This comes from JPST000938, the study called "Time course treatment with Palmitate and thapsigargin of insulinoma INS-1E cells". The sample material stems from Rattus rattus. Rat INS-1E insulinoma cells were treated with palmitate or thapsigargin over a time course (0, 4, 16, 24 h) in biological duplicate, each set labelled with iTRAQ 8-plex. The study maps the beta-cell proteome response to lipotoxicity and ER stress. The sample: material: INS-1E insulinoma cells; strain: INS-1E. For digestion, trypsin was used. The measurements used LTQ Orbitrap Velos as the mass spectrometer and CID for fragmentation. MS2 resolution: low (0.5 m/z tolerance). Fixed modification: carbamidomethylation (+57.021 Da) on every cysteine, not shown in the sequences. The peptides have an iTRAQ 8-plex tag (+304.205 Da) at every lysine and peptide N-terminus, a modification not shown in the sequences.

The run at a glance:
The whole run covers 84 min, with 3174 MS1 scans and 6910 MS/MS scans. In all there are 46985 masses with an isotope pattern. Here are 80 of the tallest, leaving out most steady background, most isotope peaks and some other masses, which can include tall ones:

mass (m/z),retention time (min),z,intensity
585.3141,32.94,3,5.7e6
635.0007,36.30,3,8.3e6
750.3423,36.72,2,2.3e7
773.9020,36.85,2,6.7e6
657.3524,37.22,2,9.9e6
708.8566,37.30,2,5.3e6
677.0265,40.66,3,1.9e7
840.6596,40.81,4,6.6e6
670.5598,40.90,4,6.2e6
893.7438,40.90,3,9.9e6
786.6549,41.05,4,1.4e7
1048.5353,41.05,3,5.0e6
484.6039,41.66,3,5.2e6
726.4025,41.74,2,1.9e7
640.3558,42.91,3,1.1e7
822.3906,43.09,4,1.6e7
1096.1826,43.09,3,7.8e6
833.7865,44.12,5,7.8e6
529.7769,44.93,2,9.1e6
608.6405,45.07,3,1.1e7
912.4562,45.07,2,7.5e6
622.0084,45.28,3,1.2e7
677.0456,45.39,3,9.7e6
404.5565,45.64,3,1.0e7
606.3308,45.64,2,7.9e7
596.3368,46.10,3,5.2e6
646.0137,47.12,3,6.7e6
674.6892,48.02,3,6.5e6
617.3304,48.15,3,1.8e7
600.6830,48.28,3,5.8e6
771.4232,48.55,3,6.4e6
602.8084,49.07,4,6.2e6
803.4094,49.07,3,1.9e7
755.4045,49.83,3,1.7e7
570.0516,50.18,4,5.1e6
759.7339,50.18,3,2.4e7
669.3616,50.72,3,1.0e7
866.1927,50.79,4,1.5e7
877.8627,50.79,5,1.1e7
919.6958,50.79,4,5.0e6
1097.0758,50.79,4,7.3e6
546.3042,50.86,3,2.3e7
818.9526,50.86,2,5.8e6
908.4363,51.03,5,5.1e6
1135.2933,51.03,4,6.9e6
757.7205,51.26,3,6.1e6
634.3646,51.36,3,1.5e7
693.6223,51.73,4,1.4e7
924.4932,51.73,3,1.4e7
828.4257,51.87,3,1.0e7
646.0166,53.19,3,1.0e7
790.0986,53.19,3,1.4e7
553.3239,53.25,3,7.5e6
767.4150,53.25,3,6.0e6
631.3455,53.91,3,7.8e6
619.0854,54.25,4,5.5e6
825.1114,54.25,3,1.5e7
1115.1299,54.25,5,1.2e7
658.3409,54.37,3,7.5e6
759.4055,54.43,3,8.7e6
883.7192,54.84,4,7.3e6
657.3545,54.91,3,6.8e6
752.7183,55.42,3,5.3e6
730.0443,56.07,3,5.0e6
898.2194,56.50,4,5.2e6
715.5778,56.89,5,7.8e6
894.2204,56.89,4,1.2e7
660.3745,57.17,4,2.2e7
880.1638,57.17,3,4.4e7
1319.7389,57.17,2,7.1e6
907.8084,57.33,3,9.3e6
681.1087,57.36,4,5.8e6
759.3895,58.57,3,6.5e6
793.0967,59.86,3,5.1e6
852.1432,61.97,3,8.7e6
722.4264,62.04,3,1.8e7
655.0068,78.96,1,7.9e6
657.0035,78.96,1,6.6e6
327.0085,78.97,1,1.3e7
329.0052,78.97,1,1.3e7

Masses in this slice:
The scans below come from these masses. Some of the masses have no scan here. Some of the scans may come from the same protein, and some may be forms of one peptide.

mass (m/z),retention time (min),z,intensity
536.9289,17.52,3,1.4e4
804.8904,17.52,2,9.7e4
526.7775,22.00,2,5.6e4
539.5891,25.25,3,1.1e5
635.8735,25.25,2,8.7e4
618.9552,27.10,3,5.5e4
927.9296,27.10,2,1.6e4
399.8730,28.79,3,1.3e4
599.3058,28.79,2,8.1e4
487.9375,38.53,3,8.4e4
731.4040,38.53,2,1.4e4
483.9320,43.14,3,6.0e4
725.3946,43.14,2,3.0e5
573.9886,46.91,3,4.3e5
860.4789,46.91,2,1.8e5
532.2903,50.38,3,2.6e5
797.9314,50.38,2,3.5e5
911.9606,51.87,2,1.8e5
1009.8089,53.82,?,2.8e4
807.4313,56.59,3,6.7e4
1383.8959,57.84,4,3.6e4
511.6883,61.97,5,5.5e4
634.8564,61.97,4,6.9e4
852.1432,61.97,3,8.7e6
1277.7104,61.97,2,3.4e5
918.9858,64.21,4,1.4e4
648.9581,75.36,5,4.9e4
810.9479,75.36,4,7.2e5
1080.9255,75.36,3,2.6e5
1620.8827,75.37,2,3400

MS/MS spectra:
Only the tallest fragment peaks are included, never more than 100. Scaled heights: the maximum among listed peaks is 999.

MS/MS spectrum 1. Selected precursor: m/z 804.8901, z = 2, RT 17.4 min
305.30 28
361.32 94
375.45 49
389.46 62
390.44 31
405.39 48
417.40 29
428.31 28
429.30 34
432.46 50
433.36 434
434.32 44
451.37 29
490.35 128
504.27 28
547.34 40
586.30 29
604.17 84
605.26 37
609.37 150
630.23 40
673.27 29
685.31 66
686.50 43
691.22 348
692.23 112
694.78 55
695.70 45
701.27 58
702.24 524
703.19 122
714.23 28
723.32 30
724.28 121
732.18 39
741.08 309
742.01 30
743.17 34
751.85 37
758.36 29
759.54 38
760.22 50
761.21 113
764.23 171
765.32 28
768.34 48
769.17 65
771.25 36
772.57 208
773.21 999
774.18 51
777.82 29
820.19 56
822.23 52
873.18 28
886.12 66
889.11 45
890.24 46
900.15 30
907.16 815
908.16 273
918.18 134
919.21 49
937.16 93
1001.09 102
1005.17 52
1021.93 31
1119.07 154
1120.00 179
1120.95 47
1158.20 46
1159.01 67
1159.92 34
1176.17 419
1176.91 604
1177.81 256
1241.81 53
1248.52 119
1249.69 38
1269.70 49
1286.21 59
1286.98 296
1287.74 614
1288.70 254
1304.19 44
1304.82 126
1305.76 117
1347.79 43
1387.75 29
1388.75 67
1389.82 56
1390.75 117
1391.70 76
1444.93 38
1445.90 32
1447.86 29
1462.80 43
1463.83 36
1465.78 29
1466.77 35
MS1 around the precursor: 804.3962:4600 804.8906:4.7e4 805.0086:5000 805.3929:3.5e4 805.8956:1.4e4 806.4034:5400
Annotation: 361.32 [y3]; 547.34 [y5]; 604.17 [y6]; 691.22 [y7]; 820.19 [y8]; 907.16 [y9]; 1176.17 [y12]; 433.36 [b1]; 702.24 [b4]; 918.18 [b6]; 1248.52 [b10]; 673.27 [y7-H2O]; 685.31 [b4-NH3]; 771.25 [b5-H2O]; 761.21 [a5]; 490.35 [y4 or b2]; 434.32 [b1+i]; 605.26 [y6+i]; 692.23 [y7+i]; 703.19 [b4+i]; 908.16 [y9+i]; 919.21 [b6+i]; 1249.69 [b10+i]
Candidates:
1) QGPDSESGGEVSR | 0.99

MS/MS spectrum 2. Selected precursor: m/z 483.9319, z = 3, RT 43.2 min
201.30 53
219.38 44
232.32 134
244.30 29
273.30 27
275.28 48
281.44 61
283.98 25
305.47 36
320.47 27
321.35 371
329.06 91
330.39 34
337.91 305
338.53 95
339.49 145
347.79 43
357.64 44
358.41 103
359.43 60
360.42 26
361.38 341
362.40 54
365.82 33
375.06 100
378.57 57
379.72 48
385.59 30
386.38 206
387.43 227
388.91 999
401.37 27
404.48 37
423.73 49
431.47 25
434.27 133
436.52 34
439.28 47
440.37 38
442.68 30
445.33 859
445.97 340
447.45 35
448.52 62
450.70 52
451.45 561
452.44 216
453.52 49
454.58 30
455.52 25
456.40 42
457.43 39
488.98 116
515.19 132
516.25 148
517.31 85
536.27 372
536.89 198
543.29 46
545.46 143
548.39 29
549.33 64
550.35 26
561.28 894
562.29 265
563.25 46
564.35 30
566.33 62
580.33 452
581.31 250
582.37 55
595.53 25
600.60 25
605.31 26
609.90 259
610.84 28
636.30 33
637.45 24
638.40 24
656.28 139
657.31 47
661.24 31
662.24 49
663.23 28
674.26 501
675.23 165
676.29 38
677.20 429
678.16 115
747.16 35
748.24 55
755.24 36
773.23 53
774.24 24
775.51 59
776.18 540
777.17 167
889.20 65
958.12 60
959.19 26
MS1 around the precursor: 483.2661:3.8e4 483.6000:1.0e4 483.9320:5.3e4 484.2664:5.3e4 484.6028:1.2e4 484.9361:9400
Annotation: 561.28 [y5]; 674.26 [y6]; 337.91 [y6²⁺]; 387.43 [y7²⁺]; 451.45 [y8²⁺]; 434.27 [b1]; 677.20 [b3]; 776.18 [b4]; 445.33 [b5²⁺]; 488.98 [b6²⁺]; 545.46 [b7²⁺]; 609.90 [b8²⁺]; 656.28 [y6-H2O]; 536.27 [b7-H2O²⁺]; 562.29 [y5+i]; 657.31 [y6-H2O+i]; 675.23 [y6+i]; 678.16 [b3+i]; 777.17 [b4+i]
Candidates:
1) EDQVLSLEGR | 0.99

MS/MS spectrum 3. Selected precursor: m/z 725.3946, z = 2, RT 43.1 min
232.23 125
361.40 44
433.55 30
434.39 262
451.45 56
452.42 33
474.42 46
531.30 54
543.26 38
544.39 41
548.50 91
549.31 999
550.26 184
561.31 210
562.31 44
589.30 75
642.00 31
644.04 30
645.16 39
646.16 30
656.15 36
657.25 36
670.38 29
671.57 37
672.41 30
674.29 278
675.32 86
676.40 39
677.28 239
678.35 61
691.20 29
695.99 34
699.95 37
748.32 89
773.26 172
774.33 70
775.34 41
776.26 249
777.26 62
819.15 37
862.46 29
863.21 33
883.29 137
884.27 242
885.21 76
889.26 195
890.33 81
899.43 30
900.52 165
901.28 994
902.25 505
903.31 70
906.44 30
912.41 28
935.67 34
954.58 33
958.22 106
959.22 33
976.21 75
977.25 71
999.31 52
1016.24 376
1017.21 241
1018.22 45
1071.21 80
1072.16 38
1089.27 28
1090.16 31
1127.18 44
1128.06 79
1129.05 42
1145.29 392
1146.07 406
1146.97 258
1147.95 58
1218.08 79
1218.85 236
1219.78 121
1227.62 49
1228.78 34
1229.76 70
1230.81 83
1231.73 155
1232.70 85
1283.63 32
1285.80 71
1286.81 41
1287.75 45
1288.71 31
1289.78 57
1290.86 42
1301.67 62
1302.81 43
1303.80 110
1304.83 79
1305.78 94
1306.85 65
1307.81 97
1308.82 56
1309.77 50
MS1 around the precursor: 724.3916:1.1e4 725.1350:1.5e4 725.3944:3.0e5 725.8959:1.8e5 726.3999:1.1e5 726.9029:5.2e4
Same neutral mass as scan 2, at another charge and at about the same time. Shared peaks include scan 2's b1, b3, b4, y5 and y6.
Annotation: 232.23 [y2]; 561.31 [y5]; 674.29 [y6]; 773.26 [y7]; 901.28 [y8]; 1016.24 [y9]; 434.39 [b1]; 549.31 [b2]; 677.28 [b3]; 776.26 [b4]; 889.26 [b5]; 543.26 [y5-H2O]; 657.25 [y6-NH3]; 531.30 [b2-H2O]; 748.32 [a4]; 550.26 [b2+i]; 562.31 [y5+i]; 675.32 [y6+i]; 678.35 [b3+i]; 774.33 [y7+i]; 777.26 [b4+i]; 890.33 [b5+i]; 902.25 [y8+i]; 1017.21 [y9+i]
Candidates:
1) EDQVLSLEGR | 0.99

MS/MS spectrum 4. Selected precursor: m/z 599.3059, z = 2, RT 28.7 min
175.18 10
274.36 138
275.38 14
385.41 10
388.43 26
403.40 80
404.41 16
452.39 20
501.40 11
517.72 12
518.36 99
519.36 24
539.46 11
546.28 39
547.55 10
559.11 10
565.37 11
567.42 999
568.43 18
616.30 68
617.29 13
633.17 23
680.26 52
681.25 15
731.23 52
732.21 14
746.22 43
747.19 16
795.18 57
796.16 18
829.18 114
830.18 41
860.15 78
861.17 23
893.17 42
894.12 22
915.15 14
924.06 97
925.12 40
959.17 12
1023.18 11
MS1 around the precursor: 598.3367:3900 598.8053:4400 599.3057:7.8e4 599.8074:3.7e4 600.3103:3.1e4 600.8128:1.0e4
Annotation: 274.36 [y2]; 403.40 [y3]; 518.36 [y4]; 633.17 [y5]; 746.22 [y6]; 680.26 [b3]; 795.18 [b4]; 924.06 [b5]; 616.30 [y5-NH3]; 404.41 [y3+i]; 519.36 [y4+i]; 617.29 [y5-NH3+i]; 681.25 [b3+i]; 747.19 [y6+i]; 796.16 [b4+i]; 925.12 [b5+i]
Candidates:
1) M[+15.9949]IDDEVR | 0.99

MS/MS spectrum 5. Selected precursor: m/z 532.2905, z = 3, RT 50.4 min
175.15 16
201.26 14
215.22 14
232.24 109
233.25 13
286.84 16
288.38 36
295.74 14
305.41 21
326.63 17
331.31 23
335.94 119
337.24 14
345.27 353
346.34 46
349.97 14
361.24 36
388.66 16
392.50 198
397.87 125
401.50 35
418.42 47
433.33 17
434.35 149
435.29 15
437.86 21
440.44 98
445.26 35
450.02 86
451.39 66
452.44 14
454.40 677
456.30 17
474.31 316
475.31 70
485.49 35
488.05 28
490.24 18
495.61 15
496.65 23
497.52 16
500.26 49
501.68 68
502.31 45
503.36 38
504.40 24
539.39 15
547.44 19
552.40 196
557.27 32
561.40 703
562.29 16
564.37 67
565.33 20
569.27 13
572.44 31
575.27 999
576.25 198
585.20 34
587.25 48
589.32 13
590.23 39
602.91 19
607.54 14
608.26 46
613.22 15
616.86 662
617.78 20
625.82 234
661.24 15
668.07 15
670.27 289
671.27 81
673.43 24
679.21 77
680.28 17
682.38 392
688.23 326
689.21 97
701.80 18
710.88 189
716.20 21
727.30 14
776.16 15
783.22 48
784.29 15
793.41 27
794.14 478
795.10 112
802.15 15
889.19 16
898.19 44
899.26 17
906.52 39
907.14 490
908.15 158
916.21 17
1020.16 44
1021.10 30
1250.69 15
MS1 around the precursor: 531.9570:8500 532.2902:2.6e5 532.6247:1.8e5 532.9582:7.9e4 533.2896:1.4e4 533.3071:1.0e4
Annotation: 232.24 [y2]; 345.27 [y3]; 474.31 [y4]; 575.27 [y5]; 288.38 [y5²⁺]; 688.23 [y6]; 401.50 [y7²⁺]; 434.35 [b1]; 608.26 [b3]; 679.21 [b4]; 794.14 [b5]; 397.87 [b5²⁺]; 454.40 [b6²⁺]; 561.40 [b8²⁺]; 625.82 [b9²⁺]; 682.38 [b10²⁺]; 710.88 [b11²⁺]; 557.27 [y5-H2O]; 335.94 [y6-H2O²⁺]; 392.50 [y7-H2O²⁺]; 450.02 [y8-H2O²⁺]; 572.44 [y11-H2O²⁺]; 590.23 [b3-H2O]; 445.26 [b6-H2O²⁺]; 552.40 [b8-H2O²⁺]; 616.86 [b9-H2O²⁺]; 673.43 [b10-H2O²⁺]; 435.29 [b1+i]; 475.31 [y4+i]; 576.25 [y5+i]; 680.28 [b4+i]; 689.21 [y6+i]; 795.10 [b5+i]
Candidates:
1) ESSADILTEIGR | 0.99

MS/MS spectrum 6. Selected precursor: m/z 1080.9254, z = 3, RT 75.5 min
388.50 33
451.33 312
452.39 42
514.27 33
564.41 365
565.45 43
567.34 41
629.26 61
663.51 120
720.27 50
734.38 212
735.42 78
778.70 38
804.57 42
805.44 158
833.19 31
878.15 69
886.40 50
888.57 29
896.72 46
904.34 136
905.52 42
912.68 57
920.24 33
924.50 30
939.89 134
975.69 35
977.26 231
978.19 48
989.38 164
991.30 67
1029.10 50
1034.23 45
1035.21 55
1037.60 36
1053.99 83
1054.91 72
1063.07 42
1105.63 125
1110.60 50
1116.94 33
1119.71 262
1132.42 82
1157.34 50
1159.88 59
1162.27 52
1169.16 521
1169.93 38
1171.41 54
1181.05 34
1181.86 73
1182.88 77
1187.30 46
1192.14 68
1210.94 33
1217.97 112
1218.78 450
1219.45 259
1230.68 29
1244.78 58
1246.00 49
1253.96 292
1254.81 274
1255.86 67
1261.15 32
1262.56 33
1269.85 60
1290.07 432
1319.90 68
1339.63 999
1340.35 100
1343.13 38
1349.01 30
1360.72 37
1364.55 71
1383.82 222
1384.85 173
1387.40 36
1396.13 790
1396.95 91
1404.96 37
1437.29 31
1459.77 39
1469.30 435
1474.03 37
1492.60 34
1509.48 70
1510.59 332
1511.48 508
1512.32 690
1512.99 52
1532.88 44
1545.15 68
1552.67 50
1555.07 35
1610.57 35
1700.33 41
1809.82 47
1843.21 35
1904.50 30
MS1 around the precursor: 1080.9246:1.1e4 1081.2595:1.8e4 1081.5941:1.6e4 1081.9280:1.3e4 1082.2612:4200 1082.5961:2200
Annotation: 451.33 [y1]; 564.41 [y2]; 663.51 [y3]; 734.38 [y4]; 904.34 [y6]; 977.26 [b6]; 1383.82 [b10]; 1809.82 [b14]; 1119.71 [b18²⁺]; 1169.16 [b19²⁺]; 1218.78 [b20²⁺]; 1253.96 [b21²⁺]; 1290.07 [b22²⁺]; 1339.63 [b23²⁺]; 1396.13 [b24²⁺]; 939.89 [b15-H2O²⁺]; 989.38 [b16-H2O²⁺]; 805.44 [y5 or b12²⁺]; 1132.42 [y19²⁺ or y8]; 452.39 [y1+i]; 565.45 [y2+i]; 735.42 [y4+i]; 978.19 [b6+i]; 1384.85 [b10+i]
Candidates:
1) NAM[+15.9949]QIVGFSDPEAESVLEVVAAVLK | 0.90

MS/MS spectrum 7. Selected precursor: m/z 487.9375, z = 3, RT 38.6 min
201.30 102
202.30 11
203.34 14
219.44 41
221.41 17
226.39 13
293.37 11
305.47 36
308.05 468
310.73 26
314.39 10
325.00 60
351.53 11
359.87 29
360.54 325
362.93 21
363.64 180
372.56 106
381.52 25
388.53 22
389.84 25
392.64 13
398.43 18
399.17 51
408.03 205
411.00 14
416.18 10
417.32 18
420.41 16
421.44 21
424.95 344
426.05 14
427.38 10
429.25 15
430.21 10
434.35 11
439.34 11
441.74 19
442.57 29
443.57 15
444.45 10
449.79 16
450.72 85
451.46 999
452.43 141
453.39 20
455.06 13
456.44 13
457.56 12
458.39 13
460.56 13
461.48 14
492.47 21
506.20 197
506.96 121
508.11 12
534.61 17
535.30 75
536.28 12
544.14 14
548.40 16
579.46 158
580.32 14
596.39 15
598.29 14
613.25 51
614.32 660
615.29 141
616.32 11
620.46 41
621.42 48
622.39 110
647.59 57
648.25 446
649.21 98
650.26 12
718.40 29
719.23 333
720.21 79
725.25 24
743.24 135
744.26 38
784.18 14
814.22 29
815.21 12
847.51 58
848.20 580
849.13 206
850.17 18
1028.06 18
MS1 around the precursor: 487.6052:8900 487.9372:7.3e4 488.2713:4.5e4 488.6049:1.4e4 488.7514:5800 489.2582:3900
Annotation: 451.46 [y1]; 614.32 [y2]; 308.05 [y2²⁺]; 743.24 [y3]; 372.56 [y3²⁺]; 814.22 [y4]; 408.03 [y4²⁺]; 535.30 [b2]; 648.25 [b3]; 719.23 [b4]; 360.54 [b4²⁺]; 848.20 [b5]; 424.95 [b5²⁺]; 506.20 [b6²⁺]; 725.25 [y3-H2O]; 452.43 [y1+i]; 536.28 [b2+i]; 615.29 [y2+i]; 649.21 [b3+i]; 720.21 [b4+i]; 744.26 [y3+i]; 815.21 [y4+i]; 849.13 [b5+i]
Candidates:
1) DDIAEYK | 0.99

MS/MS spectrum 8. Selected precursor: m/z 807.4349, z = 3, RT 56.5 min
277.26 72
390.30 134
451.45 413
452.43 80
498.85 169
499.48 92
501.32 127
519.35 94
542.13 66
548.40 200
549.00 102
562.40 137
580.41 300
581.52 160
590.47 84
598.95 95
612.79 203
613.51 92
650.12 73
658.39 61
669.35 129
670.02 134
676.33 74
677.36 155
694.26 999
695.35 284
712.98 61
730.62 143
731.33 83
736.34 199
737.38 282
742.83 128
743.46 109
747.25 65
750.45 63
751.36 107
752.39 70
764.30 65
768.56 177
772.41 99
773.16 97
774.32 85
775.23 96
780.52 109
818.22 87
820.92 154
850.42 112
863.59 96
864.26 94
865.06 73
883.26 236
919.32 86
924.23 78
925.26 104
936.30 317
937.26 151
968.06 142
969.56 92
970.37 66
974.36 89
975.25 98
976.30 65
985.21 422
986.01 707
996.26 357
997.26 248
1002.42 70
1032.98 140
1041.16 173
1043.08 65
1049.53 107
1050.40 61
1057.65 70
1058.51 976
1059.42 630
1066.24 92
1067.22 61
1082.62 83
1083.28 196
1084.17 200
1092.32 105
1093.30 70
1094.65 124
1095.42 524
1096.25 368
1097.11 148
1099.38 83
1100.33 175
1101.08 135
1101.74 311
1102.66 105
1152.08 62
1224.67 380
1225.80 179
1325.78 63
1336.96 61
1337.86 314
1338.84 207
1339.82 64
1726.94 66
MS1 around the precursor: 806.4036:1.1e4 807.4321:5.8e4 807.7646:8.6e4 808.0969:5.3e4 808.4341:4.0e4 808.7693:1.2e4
Annotation: 451.45 [y1]; 580.41 [y2]; 694.26 [y3]; 936.30 [y5]; 1083.28 [y6]; 542.13 [y6²⁺]; 598.95 [y7²⁺]; 1325.78 [y8]; 712.98 [y9²⁺]; 736.34 [b4]; 883.26 [b5]; 996.26 [b6]; 1095.42 [b7]; 548.40 [b7²⁺]; 1224.67 [b8]; 612.79 [b8²⁺]; 669.35 [b9²⁺]; 742.83 [b10²⁺]; 1726.94 [b12]; 864.26 [b12²⁺]; 985.21 [b14²⁺]; 676.33 [y3-H2O]; 919.32 [y5-NH3]; 452.43 [y1+i]; 695.35 [y3+i]; 937.26 [y5+i]; 997.26 [b6+i]; 1096.25 [b7+i]; 1225.80 [b8+i]
Candidates:
1) TDSQFLVEIM[+15.9949]EINEK | 0.99

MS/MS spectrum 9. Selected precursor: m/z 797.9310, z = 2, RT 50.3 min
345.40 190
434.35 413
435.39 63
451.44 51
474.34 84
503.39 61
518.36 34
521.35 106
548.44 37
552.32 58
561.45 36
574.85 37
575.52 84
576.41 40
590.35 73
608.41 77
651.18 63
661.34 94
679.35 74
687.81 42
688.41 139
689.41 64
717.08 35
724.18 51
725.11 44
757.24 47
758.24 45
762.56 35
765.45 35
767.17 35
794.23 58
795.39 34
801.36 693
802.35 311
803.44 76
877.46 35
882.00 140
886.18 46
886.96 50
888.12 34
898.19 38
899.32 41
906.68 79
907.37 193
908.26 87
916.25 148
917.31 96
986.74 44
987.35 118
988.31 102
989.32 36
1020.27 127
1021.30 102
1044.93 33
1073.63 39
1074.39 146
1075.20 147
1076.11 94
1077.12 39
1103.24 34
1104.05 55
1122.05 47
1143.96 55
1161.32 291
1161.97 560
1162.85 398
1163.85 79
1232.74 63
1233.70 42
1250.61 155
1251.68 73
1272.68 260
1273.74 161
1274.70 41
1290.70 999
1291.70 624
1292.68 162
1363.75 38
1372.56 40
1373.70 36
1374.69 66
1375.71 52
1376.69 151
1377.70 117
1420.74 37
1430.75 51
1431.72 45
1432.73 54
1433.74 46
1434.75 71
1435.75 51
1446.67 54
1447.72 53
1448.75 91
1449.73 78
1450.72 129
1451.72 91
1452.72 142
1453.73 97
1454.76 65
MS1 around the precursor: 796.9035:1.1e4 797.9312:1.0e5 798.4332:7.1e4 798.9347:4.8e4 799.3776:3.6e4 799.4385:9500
Same neutral mass as scan 5, at another charge and at about the same time. Shared peaks include scan 5's b1, b3, b4, b5, y4 and y6.
Annotation: 474.34 [y4]; 688.41 [y6]; 801.36 [y7]; 916.25 [y8]; 987.35 [y9]; 1074.39 [y10]; 1161.32 [y11]; 434.35 [b1]; 521.35 [b2]; 608.41 [b3]; 679.35 [b4]; 794.23 [b5]; 907.37 [b6]; 1020.27 [b7]; 1250.61 [b9]; 1363.75 [b10]; 1420.74 [b11]; 899.32 [y8-NH3]; 590.35 [b3-H2O]; 661.34 [b4-H2O]; 651.18 [a4]; 435.39 [b1+i]; 689.41 [y6+i]; 795.39 [b5+i]; 802.35 [y7+i]; 908.26 [b6+i]; 917.31 [y8+i]; 1021.30 [b7+i]; 1251.68 [b9+i]
Candidates:
1) ESSADILTEIGR | 0.99

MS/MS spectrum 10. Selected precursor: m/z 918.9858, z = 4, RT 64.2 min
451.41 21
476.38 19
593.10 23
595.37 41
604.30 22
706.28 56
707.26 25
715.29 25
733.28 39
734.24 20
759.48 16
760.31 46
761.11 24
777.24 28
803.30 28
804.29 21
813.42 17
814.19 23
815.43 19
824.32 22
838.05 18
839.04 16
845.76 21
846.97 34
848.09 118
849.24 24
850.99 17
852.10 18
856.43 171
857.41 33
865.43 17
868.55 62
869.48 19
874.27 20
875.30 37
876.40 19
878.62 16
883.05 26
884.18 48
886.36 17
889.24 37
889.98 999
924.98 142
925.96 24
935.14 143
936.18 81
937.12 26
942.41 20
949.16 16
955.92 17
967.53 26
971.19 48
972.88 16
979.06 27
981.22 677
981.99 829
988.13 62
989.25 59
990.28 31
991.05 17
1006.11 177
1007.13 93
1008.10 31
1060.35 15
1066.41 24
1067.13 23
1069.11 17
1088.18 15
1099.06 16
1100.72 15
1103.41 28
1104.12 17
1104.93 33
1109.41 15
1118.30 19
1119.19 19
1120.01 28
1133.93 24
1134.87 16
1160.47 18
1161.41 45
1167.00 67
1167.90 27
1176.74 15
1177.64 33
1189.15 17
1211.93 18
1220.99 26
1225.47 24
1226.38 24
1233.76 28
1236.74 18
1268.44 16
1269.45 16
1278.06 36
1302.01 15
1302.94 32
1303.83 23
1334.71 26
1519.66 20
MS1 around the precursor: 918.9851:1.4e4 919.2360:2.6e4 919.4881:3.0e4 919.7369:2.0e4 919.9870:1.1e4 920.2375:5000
Annotation: 733.28 [y6]; 848.09 [y7]; 935.14 [y8]; 1006.11 [y9]; 856.43 [y15²⁺]; 1519.66 [b8]; 924.98 [b11²⁺]; 981.99 [b12²⁺]; 1103.41 [b14²⁺]; 734.24 [y6+i]; 849.24 [y7+i]; 936.18 [y8+i]; 1007.13 [y9+i]
Candidates:
1) VLELDNVKSEIIPM[+15.9949]FSNLASDEQDSVR | 0.99

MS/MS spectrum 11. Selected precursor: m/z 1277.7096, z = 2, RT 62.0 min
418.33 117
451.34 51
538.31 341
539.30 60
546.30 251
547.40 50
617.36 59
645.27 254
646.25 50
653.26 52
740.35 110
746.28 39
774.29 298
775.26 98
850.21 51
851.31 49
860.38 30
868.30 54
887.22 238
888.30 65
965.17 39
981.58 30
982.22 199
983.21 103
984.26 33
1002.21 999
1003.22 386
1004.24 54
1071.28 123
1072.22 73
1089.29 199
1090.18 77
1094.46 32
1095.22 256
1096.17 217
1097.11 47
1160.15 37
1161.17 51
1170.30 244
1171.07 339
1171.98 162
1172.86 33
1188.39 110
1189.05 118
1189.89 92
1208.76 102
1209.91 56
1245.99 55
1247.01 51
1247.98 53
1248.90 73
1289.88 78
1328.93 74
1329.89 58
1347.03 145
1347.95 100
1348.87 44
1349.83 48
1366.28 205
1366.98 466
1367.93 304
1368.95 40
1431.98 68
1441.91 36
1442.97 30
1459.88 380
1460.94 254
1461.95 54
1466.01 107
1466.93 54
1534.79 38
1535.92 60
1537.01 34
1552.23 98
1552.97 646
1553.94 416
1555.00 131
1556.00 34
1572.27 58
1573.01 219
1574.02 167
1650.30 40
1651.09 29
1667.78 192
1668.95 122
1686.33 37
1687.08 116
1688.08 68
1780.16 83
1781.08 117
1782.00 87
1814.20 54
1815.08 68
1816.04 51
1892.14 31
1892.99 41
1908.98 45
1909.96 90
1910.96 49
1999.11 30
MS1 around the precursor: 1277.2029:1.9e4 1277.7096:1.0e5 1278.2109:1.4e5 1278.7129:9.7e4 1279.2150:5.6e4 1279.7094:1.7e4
Annotation: 451.34 [y1]; 538.31 [y2]; 653.26 [y3]; 740.35 [y4]; 868.30 [y5]; 982.22 [y6]; 1095.22 [y7]; 1208.76 [y8]; 1366.98 [y10]; 1552.97 [y12]; 1667.78 [y13]; 1781.08 [y14]; 1909.96 [y15]; 418.33 [b1]; 546.30 [b2]; 645.27 [b3]; 774.29 [b4]; 887.22 [b5]; 1002.21 [b6]; 1089.29 [b7]; 1188.39 [b8]; 1459.88 [b11]; 1573.01 [b12]; 1687.08 [b13]; 1815.08 [b14]; 1534.79 [y12-H2O]; 1892.99 [y15-NH3]; 1071.28 [b7-H2O]; 1999.11 [b16-H2O]; 617.36 [a3]; 746.28 [a4]; 539.30 [y2+i]; 547.40 [b2+i]; 646.25 [b3+i]; 775.26 [b4+i]; 888.30 [b5+i]; 983.21 [y6+i]; 1003.22 [b6+i]; 1072.22 [b7-H2O+i]; 1090.18 [b7+i]; 1096.17 [y7+i]; 1209.91 [y8+i]; 1367.93 [y10+i]; 1460.94 [b11+i]; 1553.94 [y12+i]; 1574.02 [b12+i]; 1668.95 [y13+i]; 1688.08 [b13+i]; 1782.00 [y14+i]; 1816.04 [b14+i]; 1910.96 [y15+i]
Candidates:
1) LQVELDSVTGLLNQSDSK | 0.99

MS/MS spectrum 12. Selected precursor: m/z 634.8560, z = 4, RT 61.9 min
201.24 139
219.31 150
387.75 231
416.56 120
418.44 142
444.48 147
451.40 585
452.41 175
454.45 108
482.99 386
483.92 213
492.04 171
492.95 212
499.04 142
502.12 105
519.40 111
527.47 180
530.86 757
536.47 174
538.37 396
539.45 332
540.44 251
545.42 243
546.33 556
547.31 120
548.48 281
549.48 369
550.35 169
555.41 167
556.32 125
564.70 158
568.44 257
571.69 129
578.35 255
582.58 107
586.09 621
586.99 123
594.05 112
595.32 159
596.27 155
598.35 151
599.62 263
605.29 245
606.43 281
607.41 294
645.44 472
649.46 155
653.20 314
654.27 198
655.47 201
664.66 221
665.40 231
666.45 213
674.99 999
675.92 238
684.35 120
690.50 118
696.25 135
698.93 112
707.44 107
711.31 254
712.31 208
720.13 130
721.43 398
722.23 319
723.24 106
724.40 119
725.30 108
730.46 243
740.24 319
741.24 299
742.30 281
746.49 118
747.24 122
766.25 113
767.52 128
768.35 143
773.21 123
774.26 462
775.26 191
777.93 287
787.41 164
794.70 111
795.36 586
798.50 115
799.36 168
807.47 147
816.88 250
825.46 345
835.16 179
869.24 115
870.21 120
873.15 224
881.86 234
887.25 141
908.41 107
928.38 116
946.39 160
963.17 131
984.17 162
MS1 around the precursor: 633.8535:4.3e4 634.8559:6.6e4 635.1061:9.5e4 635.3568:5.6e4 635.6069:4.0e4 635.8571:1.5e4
Compared with scan 11, the neutral mass is about 18.01 Da lighter. Shared peaks include scan 11's b2, b3, b4, y1, y2, y3 and y4.
Annotation: 451.40 [y1]; 538.37 [y2]; 653.20 [y3]; 740.24 [y4]; 674.99 [y10²⁺]; 724.40 [y11²⁺]; 825.46 [y13²⁺]; 546.33 [b2]; 645.44 [b3]; 774.26 [b4]; 721.43 [b11²⁺]; 777.93 [b12²⁺]; 835.16 [b13²⁺]; 452.41 [y1+i]; 547.31 [b2+i]; 775.26 [b4+i]
Candidates:
1) LQVELDSVT[-18.0106]GLLNQSDSK | 0.65
2) LQVELD[-18.0106]SVTGLLNQSDSK | 0.15
3) LQVELDS[-18.0106]VTGLLNQSDSK | 0.05
4) anything else | 0.15
Same sequence; the site is what is uncertain.

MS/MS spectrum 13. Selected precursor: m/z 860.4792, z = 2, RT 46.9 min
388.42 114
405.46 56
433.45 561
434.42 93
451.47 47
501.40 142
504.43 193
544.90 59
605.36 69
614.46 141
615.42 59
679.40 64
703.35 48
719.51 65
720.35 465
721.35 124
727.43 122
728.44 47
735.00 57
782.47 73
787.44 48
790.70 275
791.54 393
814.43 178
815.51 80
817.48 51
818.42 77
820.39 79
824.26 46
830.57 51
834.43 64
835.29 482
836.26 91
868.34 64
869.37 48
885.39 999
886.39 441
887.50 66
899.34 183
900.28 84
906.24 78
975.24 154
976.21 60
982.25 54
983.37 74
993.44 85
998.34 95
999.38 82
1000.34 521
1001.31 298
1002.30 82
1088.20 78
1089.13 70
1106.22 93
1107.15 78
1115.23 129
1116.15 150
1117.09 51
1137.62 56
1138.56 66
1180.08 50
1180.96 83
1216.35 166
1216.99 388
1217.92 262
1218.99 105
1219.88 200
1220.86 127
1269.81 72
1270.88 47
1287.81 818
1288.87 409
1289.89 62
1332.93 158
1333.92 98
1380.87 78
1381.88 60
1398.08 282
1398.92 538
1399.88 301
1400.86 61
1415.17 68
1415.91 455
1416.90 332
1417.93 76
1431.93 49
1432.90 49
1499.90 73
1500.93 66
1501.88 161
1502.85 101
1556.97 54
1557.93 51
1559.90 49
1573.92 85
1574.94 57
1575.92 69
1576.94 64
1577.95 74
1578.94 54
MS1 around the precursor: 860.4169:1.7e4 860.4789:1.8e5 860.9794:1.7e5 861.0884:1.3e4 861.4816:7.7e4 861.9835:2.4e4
Annotation: 388.42 [y3]; 501.40 [y4]; 614.46 [y5]; 727.43 [y6]; 814.43 [y7]; 885.39 [y8]; 1000.34 [y9]; 1216.99 [y11]; 1287.81 [y12]; 433.45 [b1]; 504.43 [b2]; 605.36 [b3]; 720.35 [b4]; 835.29 [b5]; 993.44 [b7]; 1219.88 [b9]; 1332.93 [b10]; 1431.93 [b11]; 1269.81 [y12-H2O]; 703.35 [b4-NH3]; 817.48 [b5-H2O]; 818.42 [b5-NH3]; 405.46 [a1]; 434.42 [b1+i]; 615.42 [y5+i]; 721.35 [b4+i]; 728.44 [y6+i]; 815.51 [y7+i]; 836.26 [b5+i]; 886.39 [y8+i]; 1001.31 [y9+i]; 1217.92 [y11+i]; 1220.86 [b9+i]; 1270.88 [y12-H2O+i]; 1288.87 [y12+i]; 1333.92 [b10+i]; 1432.90 [b11+i]
Candidates:
1) QATDDASLLIVNR | 0.99

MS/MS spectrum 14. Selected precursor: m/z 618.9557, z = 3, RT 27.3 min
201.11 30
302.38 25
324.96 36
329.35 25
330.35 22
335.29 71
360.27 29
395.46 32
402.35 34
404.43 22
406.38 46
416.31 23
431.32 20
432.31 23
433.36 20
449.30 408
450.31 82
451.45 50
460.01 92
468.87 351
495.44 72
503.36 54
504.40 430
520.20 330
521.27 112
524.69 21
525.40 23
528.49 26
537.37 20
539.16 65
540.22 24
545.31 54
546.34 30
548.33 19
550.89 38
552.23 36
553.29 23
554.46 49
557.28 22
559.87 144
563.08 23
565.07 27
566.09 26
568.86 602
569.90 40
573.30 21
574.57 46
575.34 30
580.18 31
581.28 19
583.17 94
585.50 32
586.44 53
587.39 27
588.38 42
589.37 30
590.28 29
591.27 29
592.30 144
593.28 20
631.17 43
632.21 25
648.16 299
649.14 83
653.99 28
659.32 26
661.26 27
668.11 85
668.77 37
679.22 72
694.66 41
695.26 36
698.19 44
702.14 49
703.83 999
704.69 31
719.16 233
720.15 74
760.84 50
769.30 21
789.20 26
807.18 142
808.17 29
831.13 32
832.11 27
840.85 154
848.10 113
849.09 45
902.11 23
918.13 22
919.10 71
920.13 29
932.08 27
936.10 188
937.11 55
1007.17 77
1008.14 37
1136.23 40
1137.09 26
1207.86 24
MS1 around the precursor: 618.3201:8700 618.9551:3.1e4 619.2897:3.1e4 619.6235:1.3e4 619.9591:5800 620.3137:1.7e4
Annotation: 449.30 [y3]; 520.20 [y4]; 648.16 [y5]; 719.16 [y6]; 848.10 [y7]; 460.01 [y8²⁺]; 592.30 [b3]; 679.22 [b4]; 807.18 [b5]; 936.10 [b6]; 468.87 [b6²⁺]; 504.40 [b7²⁺]; 568.86 [b8²⁺]; 703.83 [b11²⁺]; 840.85 [b13²⁺]; 559.87 [b8-H2O²⁺]; 668.11 [b10²⁺ or y12²⁺]; 450.31 [y3+i]; 593.28 [b3+i]; 649.14 [y5+i]; 720.15 [y6+i]; 808.17 [b5+i]; 849.09 [y7+i]; 937.11 [b6+i]
Candidates:
1) TDASQEAEAQANCR | 0.99

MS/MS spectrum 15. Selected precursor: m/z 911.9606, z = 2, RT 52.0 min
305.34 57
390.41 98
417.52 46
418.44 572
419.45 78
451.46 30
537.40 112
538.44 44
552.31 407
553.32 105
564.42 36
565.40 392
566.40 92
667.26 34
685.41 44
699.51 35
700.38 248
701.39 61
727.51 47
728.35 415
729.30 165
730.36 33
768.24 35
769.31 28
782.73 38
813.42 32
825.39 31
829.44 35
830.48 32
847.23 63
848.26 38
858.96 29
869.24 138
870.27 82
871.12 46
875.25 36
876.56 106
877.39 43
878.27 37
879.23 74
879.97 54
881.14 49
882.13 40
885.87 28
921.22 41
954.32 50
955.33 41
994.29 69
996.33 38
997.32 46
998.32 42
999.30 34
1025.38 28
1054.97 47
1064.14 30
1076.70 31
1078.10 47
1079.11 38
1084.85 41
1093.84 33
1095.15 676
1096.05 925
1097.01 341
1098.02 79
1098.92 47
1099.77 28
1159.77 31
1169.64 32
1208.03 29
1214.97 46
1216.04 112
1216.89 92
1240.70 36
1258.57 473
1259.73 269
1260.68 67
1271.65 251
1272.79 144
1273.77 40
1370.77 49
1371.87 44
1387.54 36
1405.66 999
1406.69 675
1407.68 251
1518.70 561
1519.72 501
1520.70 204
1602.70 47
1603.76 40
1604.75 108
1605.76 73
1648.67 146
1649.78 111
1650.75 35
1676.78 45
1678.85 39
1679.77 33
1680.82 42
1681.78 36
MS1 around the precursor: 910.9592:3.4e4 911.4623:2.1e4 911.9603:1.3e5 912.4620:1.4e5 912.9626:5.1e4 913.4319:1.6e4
Annotation: 552.31 [y4]; 667.26 [y5]; 768.24 [y6]; 869.24 [y7]; 1095.15 [y9]; 1258.57 [y10]; 1405.66 [y11]; 418.44 [b1]; 565.40 [b2]; 728.35 [b3]; 825.39 [b4]; 1271.65 [b8]; 1370.77 [b9]; 1648.67 [b11]; 1240.70 [y10-H2O]; 1387.54 [y11-H2O]; 390.41 [a1]; 537.40 [a2]; 700.38 [a3]; 419.45 [b1+i]; 553.32 [y4+i]; 566.40 [b2+i]; 729.30 [b3+i]; 870.27 [y7+i]; 1259.73 [y10+i]; 1272.79 [b8+i]; 1371.87 [b9+i]; 1406.69 [y11+i]; 1649.78 [b11+i]
Candidates:
1) IFYPETTDVYDR | 0.99

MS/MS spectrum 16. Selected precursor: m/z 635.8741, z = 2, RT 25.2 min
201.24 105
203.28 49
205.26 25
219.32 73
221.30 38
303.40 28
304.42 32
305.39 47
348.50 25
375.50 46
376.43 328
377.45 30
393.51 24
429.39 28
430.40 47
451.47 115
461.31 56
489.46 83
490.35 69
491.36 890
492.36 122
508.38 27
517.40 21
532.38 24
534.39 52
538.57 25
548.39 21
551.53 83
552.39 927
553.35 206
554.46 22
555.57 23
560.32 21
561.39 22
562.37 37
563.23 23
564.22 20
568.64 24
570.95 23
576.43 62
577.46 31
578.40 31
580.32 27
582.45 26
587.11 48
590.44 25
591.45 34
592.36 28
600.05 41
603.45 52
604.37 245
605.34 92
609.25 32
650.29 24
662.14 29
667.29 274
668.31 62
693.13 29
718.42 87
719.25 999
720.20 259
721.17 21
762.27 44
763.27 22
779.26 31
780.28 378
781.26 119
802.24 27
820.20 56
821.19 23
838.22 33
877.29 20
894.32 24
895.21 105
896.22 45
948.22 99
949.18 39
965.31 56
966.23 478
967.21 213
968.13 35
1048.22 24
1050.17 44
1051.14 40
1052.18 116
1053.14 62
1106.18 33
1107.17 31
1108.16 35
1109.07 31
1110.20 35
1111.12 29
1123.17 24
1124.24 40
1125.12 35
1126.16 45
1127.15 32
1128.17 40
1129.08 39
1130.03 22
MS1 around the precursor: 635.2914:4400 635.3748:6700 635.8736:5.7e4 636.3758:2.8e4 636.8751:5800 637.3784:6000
Annotation: 650.29 [b3-H2O]
Candidates:
1) HLILDAER | 0.45
2) ANSANGK via the M+1 peak | 0.10
3) anything else | 0.45
Different peptides fit this precursor.

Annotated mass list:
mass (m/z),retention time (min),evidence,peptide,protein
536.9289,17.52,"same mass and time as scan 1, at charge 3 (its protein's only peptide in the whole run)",QGPDSESGGEVSR,Trim24 (rests on one peptide)
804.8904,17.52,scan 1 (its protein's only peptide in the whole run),QGPDSESGGEVSR,Trim24 (rests on one peptide)
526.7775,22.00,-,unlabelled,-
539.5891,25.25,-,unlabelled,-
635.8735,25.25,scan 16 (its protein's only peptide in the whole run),HLILDAER (only a guess),"Nxpe1, if the peptide is right (rests on one peptide)"
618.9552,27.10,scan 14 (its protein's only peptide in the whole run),TDASQEAEAQANCR,Xpo5 (rests on one peptide)
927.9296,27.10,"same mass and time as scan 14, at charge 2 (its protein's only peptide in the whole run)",TDASQEAEAQANCR,Xpo5 (rests on one peptide)
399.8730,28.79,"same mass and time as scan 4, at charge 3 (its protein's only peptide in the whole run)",M[+15.9949]IDDEVR,Afg3l2 (rests on one peptide)
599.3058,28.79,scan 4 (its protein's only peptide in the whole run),M[+15.9949]IDDEVR,Afg3l2 (rests on one peptide)
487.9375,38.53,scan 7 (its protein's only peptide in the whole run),DDIAEYK,Bysl (rests on one peptide)
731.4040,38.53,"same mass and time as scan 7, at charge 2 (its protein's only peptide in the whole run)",DDIAEYK,Bysl (rests on one peptide)
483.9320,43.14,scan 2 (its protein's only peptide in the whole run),EDQVLSLEGR,Pars2 (rests on one peptide)
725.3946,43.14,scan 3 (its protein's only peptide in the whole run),EDQVLSLEGR,Pars2 (rests on one peptide)
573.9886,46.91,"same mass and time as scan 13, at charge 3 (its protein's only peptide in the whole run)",QATDDASLLIVNR,Rnf20 (rests on one peptide)
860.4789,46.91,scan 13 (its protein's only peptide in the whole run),QATDDASLLIVNR,Rnf20 (rests on one peptide)
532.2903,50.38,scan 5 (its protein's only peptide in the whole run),ESSADILTEIGR,Tmem109 (rests on one peptide)
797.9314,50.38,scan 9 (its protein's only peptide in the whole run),ESSADILTEIGR,Tmem109 (rests on one peptide)
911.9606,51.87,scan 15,IFYPETTDVYDR,Iqgap2
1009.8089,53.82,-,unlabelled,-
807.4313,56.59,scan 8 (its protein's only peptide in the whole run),TDSQFLVEIM[+15.9949]EINEK,Hscb (rests on one peptide)
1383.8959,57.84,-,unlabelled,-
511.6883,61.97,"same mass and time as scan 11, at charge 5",LQVELDSVTGLLNQSDSK,Myh9
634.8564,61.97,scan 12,LQVELDSVT[-18.0106]GLLNQSDSK (site uncertain),Myh9
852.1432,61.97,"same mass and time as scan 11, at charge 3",LQVELDSVTGLLNQSDSK,Myh9
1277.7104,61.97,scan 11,LQVELDSVTGLLNQSDSK,Myh9
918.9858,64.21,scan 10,VLELDNVKSEIIPM[+15.9949]FSNLASDEQDSVR,a variant or close relative of Ppp2r1b
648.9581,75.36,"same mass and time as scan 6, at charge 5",NAM[+15.9949]QIVGFSDPEAESVLEVVAAVLK,Myo1b
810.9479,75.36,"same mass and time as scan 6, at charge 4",NAM[+15.9949]QIVGFSDPEAESVLEVVAAVLK,Myo1b
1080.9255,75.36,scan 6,NAM[+15.9949]QIVGFSDPEAESVLEVVAAVLK,Myo1b
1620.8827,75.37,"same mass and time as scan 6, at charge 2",NAM[+15.9949]QIVGFSDPEAESVLEVVAAVLK,Myo1b